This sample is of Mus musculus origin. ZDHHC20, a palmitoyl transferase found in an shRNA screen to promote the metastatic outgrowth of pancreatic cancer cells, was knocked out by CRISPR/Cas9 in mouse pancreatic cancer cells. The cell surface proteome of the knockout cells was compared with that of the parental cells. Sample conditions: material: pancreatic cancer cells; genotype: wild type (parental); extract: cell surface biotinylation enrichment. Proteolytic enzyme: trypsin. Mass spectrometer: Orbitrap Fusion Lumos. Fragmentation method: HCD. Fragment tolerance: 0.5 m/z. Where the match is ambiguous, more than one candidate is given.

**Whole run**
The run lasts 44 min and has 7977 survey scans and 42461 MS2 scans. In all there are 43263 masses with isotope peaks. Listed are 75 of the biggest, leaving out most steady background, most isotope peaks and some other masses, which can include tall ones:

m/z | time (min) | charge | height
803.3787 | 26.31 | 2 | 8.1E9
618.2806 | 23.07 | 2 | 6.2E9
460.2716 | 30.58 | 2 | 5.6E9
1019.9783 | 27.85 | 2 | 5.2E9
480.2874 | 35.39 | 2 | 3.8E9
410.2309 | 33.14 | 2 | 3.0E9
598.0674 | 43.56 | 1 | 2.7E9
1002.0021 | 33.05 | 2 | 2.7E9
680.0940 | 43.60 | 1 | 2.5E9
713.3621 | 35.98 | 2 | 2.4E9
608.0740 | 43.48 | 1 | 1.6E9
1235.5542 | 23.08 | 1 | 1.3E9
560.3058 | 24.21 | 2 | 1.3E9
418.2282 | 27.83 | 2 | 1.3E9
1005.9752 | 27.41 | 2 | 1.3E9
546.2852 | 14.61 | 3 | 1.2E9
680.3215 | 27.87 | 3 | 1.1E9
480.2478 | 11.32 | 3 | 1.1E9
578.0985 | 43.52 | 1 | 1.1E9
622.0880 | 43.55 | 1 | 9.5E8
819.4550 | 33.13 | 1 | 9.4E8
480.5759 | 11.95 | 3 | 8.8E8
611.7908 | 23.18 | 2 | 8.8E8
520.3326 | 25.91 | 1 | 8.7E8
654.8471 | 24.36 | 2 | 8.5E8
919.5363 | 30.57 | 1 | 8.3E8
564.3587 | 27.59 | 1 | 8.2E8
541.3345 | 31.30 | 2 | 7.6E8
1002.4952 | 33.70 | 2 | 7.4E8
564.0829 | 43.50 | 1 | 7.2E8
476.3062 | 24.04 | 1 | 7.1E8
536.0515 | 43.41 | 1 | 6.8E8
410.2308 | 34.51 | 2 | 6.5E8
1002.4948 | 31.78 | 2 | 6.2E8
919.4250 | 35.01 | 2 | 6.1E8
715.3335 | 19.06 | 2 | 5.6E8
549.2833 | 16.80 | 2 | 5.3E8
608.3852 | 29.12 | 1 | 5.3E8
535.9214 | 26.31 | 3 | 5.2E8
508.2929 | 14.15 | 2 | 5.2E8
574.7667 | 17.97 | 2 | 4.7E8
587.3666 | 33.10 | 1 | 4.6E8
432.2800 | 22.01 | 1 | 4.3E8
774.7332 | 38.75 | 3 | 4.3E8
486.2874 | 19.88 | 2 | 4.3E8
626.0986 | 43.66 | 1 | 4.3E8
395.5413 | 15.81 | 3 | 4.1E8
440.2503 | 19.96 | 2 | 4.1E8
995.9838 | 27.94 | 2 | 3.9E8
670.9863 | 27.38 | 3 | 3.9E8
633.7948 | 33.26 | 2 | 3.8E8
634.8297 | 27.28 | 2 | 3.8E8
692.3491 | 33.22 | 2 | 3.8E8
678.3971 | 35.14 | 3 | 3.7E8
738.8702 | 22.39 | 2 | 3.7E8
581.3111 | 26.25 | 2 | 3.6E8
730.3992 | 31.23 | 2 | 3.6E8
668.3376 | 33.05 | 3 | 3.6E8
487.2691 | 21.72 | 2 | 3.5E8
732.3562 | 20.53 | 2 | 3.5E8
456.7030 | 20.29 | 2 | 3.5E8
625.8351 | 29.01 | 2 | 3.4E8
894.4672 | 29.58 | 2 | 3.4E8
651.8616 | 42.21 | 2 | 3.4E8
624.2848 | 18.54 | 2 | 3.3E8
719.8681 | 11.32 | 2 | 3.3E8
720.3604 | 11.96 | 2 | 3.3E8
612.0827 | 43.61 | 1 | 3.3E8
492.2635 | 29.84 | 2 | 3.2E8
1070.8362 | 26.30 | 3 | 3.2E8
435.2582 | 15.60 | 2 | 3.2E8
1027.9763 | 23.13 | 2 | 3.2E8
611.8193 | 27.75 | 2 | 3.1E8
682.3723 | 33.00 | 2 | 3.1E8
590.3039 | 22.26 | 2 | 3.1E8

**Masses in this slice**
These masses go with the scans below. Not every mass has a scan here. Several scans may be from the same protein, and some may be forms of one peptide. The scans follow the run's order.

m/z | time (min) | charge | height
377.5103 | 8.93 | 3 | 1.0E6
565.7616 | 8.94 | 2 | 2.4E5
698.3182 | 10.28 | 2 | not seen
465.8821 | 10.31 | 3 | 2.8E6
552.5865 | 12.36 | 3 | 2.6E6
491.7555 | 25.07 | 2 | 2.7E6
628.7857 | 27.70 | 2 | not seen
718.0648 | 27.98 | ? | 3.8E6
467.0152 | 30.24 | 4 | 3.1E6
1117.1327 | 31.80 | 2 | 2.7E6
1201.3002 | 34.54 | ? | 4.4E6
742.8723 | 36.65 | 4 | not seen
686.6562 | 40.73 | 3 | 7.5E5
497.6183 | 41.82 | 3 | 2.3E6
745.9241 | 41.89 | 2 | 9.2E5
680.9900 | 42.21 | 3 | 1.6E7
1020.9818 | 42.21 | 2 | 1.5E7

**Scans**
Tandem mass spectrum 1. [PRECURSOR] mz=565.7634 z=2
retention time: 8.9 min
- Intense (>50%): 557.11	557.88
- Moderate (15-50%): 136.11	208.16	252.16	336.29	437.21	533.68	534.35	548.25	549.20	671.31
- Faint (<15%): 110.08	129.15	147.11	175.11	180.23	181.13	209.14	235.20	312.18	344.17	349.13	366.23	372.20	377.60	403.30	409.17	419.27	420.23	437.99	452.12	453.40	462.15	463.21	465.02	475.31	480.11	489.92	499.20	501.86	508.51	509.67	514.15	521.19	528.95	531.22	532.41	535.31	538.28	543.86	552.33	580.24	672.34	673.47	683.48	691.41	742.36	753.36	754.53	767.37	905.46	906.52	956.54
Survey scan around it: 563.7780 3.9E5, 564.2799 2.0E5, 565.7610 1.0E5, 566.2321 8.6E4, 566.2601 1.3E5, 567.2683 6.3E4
Ion assignments:
175.11	y1
403.30	y4
534.35	y5
671.31	y6
336.29	y6(2+)
742.36	y7
905.46	y8
453.40	y8(2+)
501.86	y9(2+)
956.54	b9
208.16	b2-18
372.20	b3-17
580.24	b5-17
557.11	p-18(2+)
110.08	Imm-H
136.11	Imm-Y
535.31	y5 isotope
672.34	y6 isotope
Candidate sequences:
  QPYAHMNGGR	0.99
Protein: Insulin-like growth factor 1 receptor (Igf1r, Q60751)

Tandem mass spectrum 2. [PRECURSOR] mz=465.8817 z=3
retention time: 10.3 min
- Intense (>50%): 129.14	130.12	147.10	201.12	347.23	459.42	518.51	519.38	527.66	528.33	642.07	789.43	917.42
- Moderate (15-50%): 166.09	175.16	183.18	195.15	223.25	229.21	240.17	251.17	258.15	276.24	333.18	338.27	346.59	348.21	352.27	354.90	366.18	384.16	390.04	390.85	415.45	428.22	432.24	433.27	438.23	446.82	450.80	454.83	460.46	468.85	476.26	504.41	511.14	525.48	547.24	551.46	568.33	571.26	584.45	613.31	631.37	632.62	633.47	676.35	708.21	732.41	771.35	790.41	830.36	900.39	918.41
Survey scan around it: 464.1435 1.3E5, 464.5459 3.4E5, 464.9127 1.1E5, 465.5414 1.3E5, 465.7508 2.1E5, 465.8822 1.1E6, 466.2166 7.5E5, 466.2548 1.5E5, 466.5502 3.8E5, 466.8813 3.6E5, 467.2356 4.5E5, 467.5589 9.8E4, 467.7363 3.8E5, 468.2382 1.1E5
Ion assignments:
147.10	y1
276.24	y2
347.23	y3
476.26	y4
613.31	y5
830.36	y7
917.42	y8
459.42	y8(2+)
527.66	y9(2+)
352.27	y9(3+)
584.45	y10(2+)
390.04	y10(3+)
642.07	y11(2+)
229.21	b2
240.17	b4(2+)
525.48	b9(2+)
129.14	y1-18
258.15	y2-18
900.39	y8-17
201.12	a2
918.41	y8 isotope
Candidate sequences:
  IDIHSCNHEAEK	0.99
Protein: Insulin-like growth factor 1 receptor (Igf1r, Q60751)

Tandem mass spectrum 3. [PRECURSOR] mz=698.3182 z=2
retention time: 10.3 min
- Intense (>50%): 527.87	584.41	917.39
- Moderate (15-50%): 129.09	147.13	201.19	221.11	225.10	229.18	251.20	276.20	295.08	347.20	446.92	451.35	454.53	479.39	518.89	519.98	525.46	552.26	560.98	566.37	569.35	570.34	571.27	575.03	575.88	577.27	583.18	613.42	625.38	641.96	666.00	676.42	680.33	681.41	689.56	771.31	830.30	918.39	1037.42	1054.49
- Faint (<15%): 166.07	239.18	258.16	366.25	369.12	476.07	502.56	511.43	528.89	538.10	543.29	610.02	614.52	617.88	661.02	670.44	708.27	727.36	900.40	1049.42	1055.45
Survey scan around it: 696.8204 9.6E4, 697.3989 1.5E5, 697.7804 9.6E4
Same neutral mass as scan 2, at another charge and at about the same time. The peaks in common include scan 2's y2, y3, y5, y7, y8, y9(2+), y10(2+) and y11(2+).
Ion assignments:
147.13	y1
276.20	y2
347.20	y3
613.42	y5
727.36	y6
830.30	y7
917.39	y8
1054.49	y9
527.87	y9(2+)
584.41	y10(2+)
641.96	y11(2+)
229.18	b2
479.39	b4
566.37	b5
1049.42	b9
560.98	b10(2+)
625.38	b11(2+)
129.09	y1-18
258.16	y2-18
900.40	y8-17
1037.42	y9-17
201.19	a2
451.35	a4
689.56	p-18(2+)
918.39	y8 isotope
1055.45	y9 isotope
Candidate sequences:
  IDIHSCNHEAEK	0.99
Protein: Insulin-like growth factor 1 receptor (Igf1r, Q60751)

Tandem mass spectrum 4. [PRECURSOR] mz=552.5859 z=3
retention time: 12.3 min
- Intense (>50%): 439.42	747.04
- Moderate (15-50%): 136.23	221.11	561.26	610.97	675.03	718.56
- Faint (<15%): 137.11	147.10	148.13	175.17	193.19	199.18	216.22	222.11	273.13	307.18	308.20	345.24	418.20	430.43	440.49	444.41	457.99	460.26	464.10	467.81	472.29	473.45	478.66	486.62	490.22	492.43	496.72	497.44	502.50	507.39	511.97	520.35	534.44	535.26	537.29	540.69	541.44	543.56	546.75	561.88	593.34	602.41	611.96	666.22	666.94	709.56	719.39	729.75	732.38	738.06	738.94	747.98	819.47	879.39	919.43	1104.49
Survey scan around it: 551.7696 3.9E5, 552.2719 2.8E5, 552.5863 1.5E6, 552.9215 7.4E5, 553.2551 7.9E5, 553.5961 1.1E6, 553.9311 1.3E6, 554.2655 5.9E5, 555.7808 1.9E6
Ion assignments:
175.17	y1
464.10	y4
593.34	y5
439.42	y7(2+)
496.72	y8(2+)
561.26	y9(2+)
610.97	y10(2+)
675.03	y11(2+)
718.56	y12(2+)
747.04	y13(2+)
221.11	b2
308.20	b3
738.06	y13-18(2+)
418.20	b4-18
193.19	a2
666.22	y11-18(2+) or y11-17(2+)
136.23	Imm-Y
Candidate sequences:
  YGSQVEDQRECVSR	0.99
Protein: Insulin-like growth factor 1 receptor (Igf1r, Q60751)

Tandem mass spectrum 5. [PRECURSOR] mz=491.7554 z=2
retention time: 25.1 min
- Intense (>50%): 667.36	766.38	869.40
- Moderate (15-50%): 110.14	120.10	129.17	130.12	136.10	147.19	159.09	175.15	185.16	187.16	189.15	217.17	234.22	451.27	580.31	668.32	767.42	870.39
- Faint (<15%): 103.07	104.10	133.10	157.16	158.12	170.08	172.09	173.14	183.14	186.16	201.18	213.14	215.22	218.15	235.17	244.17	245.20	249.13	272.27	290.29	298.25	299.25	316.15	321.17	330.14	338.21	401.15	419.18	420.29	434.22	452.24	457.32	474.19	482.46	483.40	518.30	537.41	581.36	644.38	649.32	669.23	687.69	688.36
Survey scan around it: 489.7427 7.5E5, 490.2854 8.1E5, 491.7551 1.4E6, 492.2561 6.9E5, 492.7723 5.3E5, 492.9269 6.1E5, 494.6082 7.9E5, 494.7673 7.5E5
Ion assignments:
175.15	y1
338.21	y2
451.27	y3
580.31	y4
667.36	y5
766.38	y6
869.40	y7
217.17	b2
316.15	b3
157.16	y1-18
158.12	y1-17
321.17	y2-17
434.22	y3-17
649.32	y5-18
298.25	b3-18
189.15	a2
136.10	Imm-Y
452.24	y3 isotope
581.36	y4 isotope
668.32	y5 isotope
767.42	y6 isotope
870.39	y7 isotope
Candidate sequences:
  LCVSEIYR	0.99
Protein: Insulin-like growth factor 1 receptor (Igf1r, Q60751)

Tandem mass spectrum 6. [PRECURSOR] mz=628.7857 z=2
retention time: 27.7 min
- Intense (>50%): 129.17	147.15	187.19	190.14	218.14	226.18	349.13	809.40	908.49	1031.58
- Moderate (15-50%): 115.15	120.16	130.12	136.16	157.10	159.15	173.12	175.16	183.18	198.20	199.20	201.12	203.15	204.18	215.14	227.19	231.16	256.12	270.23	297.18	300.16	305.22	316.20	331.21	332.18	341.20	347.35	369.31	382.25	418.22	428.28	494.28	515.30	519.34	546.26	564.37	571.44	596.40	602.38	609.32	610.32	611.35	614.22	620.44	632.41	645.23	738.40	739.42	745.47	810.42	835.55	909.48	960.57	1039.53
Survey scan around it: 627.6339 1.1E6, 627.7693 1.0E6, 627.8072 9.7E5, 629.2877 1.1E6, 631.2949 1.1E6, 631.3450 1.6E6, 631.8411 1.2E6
Ion assignments:
147.15	y1
347.35	y3
494.28	y4
609.32	y5
305.22	y5(2+)
738.40	y6
809.40	y7
908.49	y8
1039.53	y9
218.14	b2
349.13	b3
519.34	b5
129.17	y1-18
201.12	b2-17
331.21	b3-18
332.18	b3-17
190.14	a2
120.16	Imm-F
739.42	y6 isotope
810.42	y7 isotope
909.48	y8 isotope
Candidate sequences:
  NCMVAEDFTVK	0.99
Protein: Insulin-like growth factor 1 receptor (Igf1r, Q60751)

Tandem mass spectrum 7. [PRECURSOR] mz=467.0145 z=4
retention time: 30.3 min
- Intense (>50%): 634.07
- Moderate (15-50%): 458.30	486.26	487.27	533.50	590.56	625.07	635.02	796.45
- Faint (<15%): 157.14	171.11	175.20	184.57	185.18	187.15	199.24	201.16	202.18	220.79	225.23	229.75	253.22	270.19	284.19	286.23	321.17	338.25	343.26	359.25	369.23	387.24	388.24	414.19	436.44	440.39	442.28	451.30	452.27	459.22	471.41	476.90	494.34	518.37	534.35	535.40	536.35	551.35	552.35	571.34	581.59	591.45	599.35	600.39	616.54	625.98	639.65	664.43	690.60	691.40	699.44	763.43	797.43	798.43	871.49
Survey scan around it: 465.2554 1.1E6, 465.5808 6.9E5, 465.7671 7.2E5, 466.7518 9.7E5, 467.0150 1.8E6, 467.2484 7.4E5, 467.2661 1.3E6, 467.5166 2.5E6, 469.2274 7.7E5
Ion assignments:
175.20	y1
338.25	y2
451.30	y3
552.35	y4
699.44	y5
796.45	y6
476.90	y7(2+)
533.50	y8(2+)
590.56	y9(2+)
634.07	y10(2+)
690.60	y11(2+)
286.23	b2
387.24	b3
486.26	b4
599.35	b5
157.14	y1-18
321.17	y2-17
625.07	y10-18(2+)
369.23	b3-18
359.25	a3
458.30	a4
388.24	b3 isotope
487.27	b4 isotope
600.39	b5 isotope
797.43	y6 isotope
Candidate sequences:
  ERTVISNLRPFTLYR	0.99
Protein: Insulin-like growth factor 1 receptor (Igf1r, Q60751)

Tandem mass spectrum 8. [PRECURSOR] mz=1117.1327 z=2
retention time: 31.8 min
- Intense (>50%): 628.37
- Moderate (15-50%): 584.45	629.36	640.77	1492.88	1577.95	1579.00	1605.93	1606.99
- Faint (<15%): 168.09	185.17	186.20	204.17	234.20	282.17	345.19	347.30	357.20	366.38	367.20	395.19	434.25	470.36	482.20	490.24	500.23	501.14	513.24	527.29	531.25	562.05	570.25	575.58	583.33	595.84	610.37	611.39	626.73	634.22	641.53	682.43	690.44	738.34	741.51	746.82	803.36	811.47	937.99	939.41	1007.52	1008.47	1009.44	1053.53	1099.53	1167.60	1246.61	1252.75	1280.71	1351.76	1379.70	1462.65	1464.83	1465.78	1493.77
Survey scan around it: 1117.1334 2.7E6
Ion assignments:
234.20	y2
347.30	y3
434.25	y4
531.25	y5
628.37	y6
741.51	y7
357.20	b3
583.33	b5
682.43	b6
811.47	b7
1053.53	b9
1167.60	b10
584.45	b10(2+)
1280.71	b11
640.77	b11(2+)
1379.70	b12
1492.88	b13
1605.93	b14
513.24	y5-18
610.37	y6-18
1252.75	a11
1351.76	a12
1464.83	a13
1577.95	a14
629.36	y6 isotope
1493.77	b13 isotope
1606.99	b14 isotope
Candidate sequences:
  SLRPEVEQNNLVLIPPSLSK	0.99
Protein: Insulin-like growth factor 1 receptor (Igf1r, Q60751)

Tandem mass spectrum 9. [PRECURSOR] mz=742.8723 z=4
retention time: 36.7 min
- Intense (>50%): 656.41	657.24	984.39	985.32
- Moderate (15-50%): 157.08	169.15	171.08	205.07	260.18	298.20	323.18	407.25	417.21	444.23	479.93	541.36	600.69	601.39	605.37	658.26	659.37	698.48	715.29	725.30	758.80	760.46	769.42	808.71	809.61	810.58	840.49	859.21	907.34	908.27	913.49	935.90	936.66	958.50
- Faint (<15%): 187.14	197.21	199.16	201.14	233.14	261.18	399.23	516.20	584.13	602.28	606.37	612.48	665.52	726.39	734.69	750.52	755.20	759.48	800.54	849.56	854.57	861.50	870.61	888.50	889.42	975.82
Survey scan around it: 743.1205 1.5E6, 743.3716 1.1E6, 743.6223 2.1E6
Ion assignments:
260.18	y2
407.25	y3
809.61	y13(2+)
859.21	y14(2+)
907.34	y15(2+)
935.90	y16(2+)
984.39	y17(2+)
233.14	b2
888.50	b9
755.20	b8-18
205.07	a2
Candidate sequences:
  TMPAEGADDIPGPVTWEPRPEN(deam)SIFLK	0.50
  TMPAEGADDIPGPVTWEPRPENSIFLK with an M+1 precursor	0.35
Protein: Insulin-like growth factor 1 receptor (Igf1r, Q60751)

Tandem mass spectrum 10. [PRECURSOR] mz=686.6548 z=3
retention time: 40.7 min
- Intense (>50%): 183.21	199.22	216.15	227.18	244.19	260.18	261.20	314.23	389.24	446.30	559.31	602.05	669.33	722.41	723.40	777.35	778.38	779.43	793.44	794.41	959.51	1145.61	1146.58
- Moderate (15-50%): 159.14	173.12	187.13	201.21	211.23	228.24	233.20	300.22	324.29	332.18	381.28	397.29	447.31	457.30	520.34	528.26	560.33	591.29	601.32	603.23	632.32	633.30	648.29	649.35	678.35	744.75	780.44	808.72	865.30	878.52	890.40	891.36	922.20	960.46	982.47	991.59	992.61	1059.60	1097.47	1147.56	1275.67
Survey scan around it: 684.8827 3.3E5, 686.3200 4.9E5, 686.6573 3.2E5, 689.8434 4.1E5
Ion assignments:
332.18	y3
446.30	y4
559.31	y5
722.41	y6
793.44	y7
389.24	b3
520.34	b4
591.29	b5
648.29	b6
777.35	b7
890.40	b8
314.23	y3-18
233.20	a2
261.20	y2 or b2
Candidate sequences:
  M(ox)IQMAGEIADGMAYLNANK with an M+1 precursor	0.50
  M(ox)IQMAGEIADGMAYLN(deam)ANK	0.35
  MIQM(ox)AGEIADGMAYLNANK with an M+1 precursor	0.10
Protein: Insulin-like growth factor 1 receptor (Igf1r, Q60751)

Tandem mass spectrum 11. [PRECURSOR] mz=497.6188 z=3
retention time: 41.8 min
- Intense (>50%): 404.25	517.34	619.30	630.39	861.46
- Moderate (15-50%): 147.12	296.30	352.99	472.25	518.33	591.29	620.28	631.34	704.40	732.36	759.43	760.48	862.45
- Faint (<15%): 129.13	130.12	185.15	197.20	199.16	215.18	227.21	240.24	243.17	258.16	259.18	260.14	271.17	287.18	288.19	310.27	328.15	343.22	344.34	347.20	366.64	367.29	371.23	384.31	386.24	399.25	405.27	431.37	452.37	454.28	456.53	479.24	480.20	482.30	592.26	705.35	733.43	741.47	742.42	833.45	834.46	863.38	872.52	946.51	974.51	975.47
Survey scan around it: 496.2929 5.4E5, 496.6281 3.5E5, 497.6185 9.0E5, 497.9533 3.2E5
Ion assignments:
147.12	y1
347.20	y3
404.25	y4
517.34	y5
630.39	y6
759.43	y7
872.52	y8
288.19	b2
472.25	b4
619.30	b5
310.27	b5(2+)
732.36	b6
366.64	b6(2+)
861.46	b7
431.37	b7(2+)
974.51	b8
129.13	y1-18
243.17	y2-17
386.24	y4-18
741.47	y7-18
371.23	y7-18(2+)
271.17	b2-17
591.29	a5
260.14	y2 or a2
479.24	b8-17(2+) or b8-18(2+)
405.27	y4 isotope
518.33	y5 isotope
620.28	b5 isotope
631.34	y6 isotope
733.43	b6 isotope
760.48	y7 isotope
862.45	b7 isotope
975.47	b8 isotope
Candidate sequences:
  MRPSFLEIIGSIK	0.99
Protein: Insulin-like growth factor 1 receptor (Igf1r, Q60751)

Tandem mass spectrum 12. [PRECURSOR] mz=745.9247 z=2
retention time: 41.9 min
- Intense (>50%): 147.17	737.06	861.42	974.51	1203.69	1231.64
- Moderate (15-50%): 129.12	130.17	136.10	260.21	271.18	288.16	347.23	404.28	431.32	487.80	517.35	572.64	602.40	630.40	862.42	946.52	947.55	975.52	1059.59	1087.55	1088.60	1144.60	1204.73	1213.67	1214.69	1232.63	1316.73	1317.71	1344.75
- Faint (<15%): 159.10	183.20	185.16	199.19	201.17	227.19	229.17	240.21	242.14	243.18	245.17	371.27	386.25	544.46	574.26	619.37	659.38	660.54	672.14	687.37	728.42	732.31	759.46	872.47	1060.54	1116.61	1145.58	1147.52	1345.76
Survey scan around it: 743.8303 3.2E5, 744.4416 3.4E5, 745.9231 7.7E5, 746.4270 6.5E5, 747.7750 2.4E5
Same neutral mass as scan 11, in a different charge state and at about the same time. Recurring here: scan 11's b8, y1, y3, y4, y5, y6, y7 and y8.
Ion assignments:
147.17	y1
260.21	y2
347.23	y3
404.28	y4
517.35	y5
630.40	y6
759.46	y7
872.47	y8
1203.69	y11
288.16	b2
619.37	b5
732.31	b6
861.42	b7
431.32	b7(2+)
974.51	b8
487.80	b8(2+)
1087.55	b9
544.46	b9(2+)
1144.60	b10
1231.64	b11
1344.75	b12
129.12	y1-18
242.14	y2-18
386.25	y4-18
271.18	b2-17
1213.67	b11-18
946.52	a8
1059.59	a9
1116.61	a10
602.40	y11(2+) or b5-17
737.06	p-18(2+)
862.42	b7 isotope
975.52	b8 isotope
1145.58	b10 isotope
1204.73	y11 isotope
1214.69	b11-18 isotope
1232.63	b11 isotope
1345.76	b12 isotope
Candidate sequences:
  MRPSFLEIIGSIK	0.99
Protein: Insulin-like growth factor 1 receptor (Igf1r, Q60751)

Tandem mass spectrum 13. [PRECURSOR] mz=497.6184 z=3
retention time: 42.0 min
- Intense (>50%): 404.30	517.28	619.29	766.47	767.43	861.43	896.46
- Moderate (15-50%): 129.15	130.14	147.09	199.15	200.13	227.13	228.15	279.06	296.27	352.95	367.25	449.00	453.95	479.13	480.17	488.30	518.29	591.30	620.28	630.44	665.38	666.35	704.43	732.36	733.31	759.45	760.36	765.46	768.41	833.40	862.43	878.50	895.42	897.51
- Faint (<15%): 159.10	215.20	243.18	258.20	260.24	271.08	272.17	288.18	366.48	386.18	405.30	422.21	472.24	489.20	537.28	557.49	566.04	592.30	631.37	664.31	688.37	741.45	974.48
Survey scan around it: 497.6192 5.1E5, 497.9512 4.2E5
The same precursor as scan 11 and at about the same time. Shared peaks include scan 11's b6, b7, b8, y1, y4, y5, y6 and y7.
Ion assignments:
147.09	y1
404.30	y4
517.28	y5
630.44	y6
759.45	y7
288.18	b2
472.24	b4
619.29	b5
732.36	b6
861.43	b7
974.48	b8
243.18	y2-17
386.18	y4-18
271.08	b2-17
422.21	b7-18(2+)
591.30	a5
260.24	y2 or a2
405.30	y4 isotope
518.29	y5 isotope
620.28	b5 isotope
631.37	y6 isotope
733.31	b6 isotope
760.36	y7 isotope
862.43	b7 isotope
Candidate sequences:
  MRPSFLEIIGSIK	0.99
Protein: Insulin-like growth factor 1 receptor (Igf1r, Q60751)

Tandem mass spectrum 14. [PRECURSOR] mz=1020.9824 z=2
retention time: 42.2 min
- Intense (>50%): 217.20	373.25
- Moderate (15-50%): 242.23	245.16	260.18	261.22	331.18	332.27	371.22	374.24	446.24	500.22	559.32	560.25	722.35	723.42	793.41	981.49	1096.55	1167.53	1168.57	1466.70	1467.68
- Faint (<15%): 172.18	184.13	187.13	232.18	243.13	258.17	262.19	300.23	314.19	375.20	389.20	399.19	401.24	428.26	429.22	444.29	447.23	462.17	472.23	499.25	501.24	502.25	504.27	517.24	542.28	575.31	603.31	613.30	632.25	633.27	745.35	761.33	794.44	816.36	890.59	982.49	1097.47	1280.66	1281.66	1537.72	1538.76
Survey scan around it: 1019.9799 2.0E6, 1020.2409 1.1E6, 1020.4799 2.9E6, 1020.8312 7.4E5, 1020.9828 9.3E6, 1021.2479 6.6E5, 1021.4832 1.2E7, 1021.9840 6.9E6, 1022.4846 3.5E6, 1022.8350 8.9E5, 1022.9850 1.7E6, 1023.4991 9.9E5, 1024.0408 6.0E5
Ion assignments:
446.24	y4
559.32	y5
722.35	y6
793.41	y7
981.49	y9
1096.55	y10
1167.53	y11
1280.66	y12
1466.70	y14
1537.72	y15
245.16	b2
373.25	b3
504.27	b4
575.31	b5
632.25	b6
761.33	b7
314.19	y3-18
428.26	y4-18
429.22	y4-17
542.28	y5-17
217.20	a2
374.24	b3 isotope
447.23	y4 isotope
560.25	y5 isotope
723.42	y6 isotope
794.44	y7 isotope
982.49	y9 isotope
1097.47	y10 isotope
1168.57	y11 isotope
1467.68	y14 isotope
1538.76	y15 isotope
Candidate sequences:
  MIQMAGEIADGMAYLNANK	0.99
Protein: Insulin-like growth factor 1 receptor (Igf1r, Q60751)

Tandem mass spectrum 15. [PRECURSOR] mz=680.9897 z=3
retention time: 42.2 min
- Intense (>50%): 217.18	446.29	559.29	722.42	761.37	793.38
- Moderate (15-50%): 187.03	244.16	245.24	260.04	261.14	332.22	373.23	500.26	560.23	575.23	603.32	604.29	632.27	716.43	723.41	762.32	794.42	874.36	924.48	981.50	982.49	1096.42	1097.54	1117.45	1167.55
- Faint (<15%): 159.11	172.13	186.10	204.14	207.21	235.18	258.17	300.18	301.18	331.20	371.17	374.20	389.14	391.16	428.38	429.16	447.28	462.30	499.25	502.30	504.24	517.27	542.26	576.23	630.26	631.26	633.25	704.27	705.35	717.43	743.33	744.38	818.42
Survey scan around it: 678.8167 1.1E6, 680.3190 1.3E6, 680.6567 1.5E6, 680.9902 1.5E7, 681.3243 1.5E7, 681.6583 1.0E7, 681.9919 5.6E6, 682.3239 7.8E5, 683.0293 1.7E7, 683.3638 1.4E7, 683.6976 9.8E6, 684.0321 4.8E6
Same neutral mass as scan 14, in a different charge state and at about the same time. Shared peaks include scan 14's b6, b7, y4, y5, y6, y7, y9 and y11.
Ion assignments:
261.14	y2
332.22	y3
446.29	y4
559.29	y5
722.42	y6
793.38	y7
924.48	y8
981.50	y9
1167.55	y11
245.24	b2
373.23	b3
504.24	b4
575.23	b5
632.27	b6
761.37	b7
874.36	b8
1117.45	b11
244.16	y2-17
743.33	b7-18
217.18	a2
705.35	y13(2+) or y6-17
374.20	b3 isotope
447.28	y4 isotope
560.23	y5 isotope
576.23	b5 isotope
723.41	y6 isotope
762.32	b7 isotope
794.42	y7 isotope
982.49	y9 isotope
Candidate sequences:
  MIQMAGEIADGMAYLNANK	0.99
Protein: Insulin-like growth factor 1 receptor (Igf1r, Q60751)

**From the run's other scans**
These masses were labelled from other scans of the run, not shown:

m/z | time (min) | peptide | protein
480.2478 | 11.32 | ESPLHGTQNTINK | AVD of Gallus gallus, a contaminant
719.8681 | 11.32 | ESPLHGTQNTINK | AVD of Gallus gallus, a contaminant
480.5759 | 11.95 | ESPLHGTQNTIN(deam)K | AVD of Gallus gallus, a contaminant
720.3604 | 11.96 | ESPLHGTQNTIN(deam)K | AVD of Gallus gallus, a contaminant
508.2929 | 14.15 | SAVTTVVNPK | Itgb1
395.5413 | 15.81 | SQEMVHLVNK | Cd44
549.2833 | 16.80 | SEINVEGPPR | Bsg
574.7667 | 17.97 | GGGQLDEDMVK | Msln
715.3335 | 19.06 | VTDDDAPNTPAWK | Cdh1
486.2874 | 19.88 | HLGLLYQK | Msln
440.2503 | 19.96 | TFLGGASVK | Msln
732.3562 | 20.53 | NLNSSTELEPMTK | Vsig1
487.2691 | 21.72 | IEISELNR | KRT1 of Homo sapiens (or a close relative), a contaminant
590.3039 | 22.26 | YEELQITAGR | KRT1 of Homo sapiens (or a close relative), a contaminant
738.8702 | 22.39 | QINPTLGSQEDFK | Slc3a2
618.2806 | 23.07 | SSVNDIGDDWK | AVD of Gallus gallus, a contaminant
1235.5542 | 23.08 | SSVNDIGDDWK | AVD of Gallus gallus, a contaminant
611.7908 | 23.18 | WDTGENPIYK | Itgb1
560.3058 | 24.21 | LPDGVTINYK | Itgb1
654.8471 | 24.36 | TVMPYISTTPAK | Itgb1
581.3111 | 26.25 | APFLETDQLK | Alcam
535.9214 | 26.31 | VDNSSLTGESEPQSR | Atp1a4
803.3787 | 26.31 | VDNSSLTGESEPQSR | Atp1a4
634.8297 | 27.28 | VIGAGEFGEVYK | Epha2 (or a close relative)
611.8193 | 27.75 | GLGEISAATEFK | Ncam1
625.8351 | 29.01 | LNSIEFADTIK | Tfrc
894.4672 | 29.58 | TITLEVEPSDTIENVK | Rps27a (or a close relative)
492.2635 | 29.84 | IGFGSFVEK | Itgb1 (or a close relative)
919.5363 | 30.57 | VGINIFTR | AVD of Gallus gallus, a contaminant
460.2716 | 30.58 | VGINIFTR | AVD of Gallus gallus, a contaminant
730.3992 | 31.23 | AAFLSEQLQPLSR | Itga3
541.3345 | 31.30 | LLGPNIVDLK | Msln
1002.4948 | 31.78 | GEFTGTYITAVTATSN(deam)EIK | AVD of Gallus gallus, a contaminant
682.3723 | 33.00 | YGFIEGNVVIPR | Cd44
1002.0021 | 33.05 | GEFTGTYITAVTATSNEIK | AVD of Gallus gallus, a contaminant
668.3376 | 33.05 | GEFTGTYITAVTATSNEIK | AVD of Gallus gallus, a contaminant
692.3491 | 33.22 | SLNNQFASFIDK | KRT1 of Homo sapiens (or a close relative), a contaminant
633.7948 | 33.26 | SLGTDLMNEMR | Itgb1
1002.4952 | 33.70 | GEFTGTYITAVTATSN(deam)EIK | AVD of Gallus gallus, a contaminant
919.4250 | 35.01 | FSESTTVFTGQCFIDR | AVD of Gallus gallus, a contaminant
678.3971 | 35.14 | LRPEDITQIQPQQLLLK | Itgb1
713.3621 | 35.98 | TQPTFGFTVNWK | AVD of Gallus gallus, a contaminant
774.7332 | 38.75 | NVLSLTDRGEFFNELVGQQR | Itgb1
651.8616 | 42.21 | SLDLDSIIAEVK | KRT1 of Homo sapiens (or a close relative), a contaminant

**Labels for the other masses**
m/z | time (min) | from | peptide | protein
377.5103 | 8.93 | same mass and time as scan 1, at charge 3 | QPYAHMNGGR | Igf1r
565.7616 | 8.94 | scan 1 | QPYAHMNGGR | Igf1r
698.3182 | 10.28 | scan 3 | IDIHSCNHEAEK | Igf1r
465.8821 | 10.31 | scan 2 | IDIHSCNHEAEK | Igf1r
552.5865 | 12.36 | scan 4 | YGSQVEDQRECVSR | Igf1r
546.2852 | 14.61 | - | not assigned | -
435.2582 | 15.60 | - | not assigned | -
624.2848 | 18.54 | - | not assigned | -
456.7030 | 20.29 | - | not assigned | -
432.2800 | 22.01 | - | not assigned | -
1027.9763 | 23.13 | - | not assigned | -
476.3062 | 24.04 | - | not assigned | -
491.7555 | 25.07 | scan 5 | LCVSEIYR | Igf1r
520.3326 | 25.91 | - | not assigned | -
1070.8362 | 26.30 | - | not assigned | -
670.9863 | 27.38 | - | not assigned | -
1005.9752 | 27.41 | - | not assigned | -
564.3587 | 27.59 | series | likely a PEG-type polymer or detergent, one of a series with steps of C2H4O | -
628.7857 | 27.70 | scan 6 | NCMVAEDFTVK | Igf1r
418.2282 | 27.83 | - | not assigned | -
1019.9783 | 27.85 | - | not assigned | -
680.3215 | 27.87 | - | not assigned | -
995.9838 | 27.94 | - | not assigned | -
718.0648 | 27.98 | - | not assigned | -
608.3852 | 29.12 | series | likely a PEG-type polymer or detergent, one of a series with steps of C2H4O | -
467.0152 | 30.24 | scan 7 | ERTVISNLRPFTLYR | Igf1r
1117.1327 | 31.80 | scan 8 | SLRPEVEQNNLVLIPPSLSK | Igf1r
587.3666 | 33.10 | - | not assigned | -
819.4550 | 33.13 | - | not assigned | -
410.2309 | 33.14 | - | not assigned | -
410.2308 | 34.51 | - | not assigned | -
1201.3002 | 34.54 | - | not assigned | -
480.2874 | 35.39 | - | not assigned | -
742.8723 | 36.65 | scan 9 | TMPAEGADDIPGPVTWEPRPEN(deam)SIFLK (uncertain) | Igf1r
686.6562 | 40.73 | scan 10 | M(ox)IQMAGEIADGMAYLNANK with an M+1 precursor (modification uncertain) | Igf1r
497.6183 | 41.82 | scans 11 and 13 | MRPSFLEIIGSIK | Igf1r
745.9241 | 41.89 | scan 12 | MRPSFLEIIGSIK | Igf1r
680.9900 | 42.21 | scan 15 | MIQMAGEIADGMAYLNANK | Igf1r
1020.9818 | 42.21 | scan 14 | MIQMAGEIADGMAYLNANK | Igf1r
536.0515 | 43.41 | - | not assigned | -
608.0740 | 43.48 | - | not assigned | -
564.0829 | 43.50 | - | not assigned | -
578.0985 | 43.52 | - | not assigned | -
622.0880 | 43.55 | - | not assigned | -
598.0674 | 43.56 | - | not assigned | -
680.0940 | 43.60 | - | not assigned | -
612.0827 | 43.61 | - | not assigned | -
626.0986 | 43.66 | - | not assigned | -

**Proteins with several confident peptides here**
- Scans 1, 2, 3, 4, 5, 6, 7, 8, 9, 10, 11, 12, 13, 14 and 15: 10 peptides of Insulin-like growth factor 1 receptor (Igf1r, Q60751). These scans cover residues 455-462, 787-813, 826-852, 870-883, 1094-1132, 1142-1152, 1257-1269 and 1350-1359 of its 1373 residues.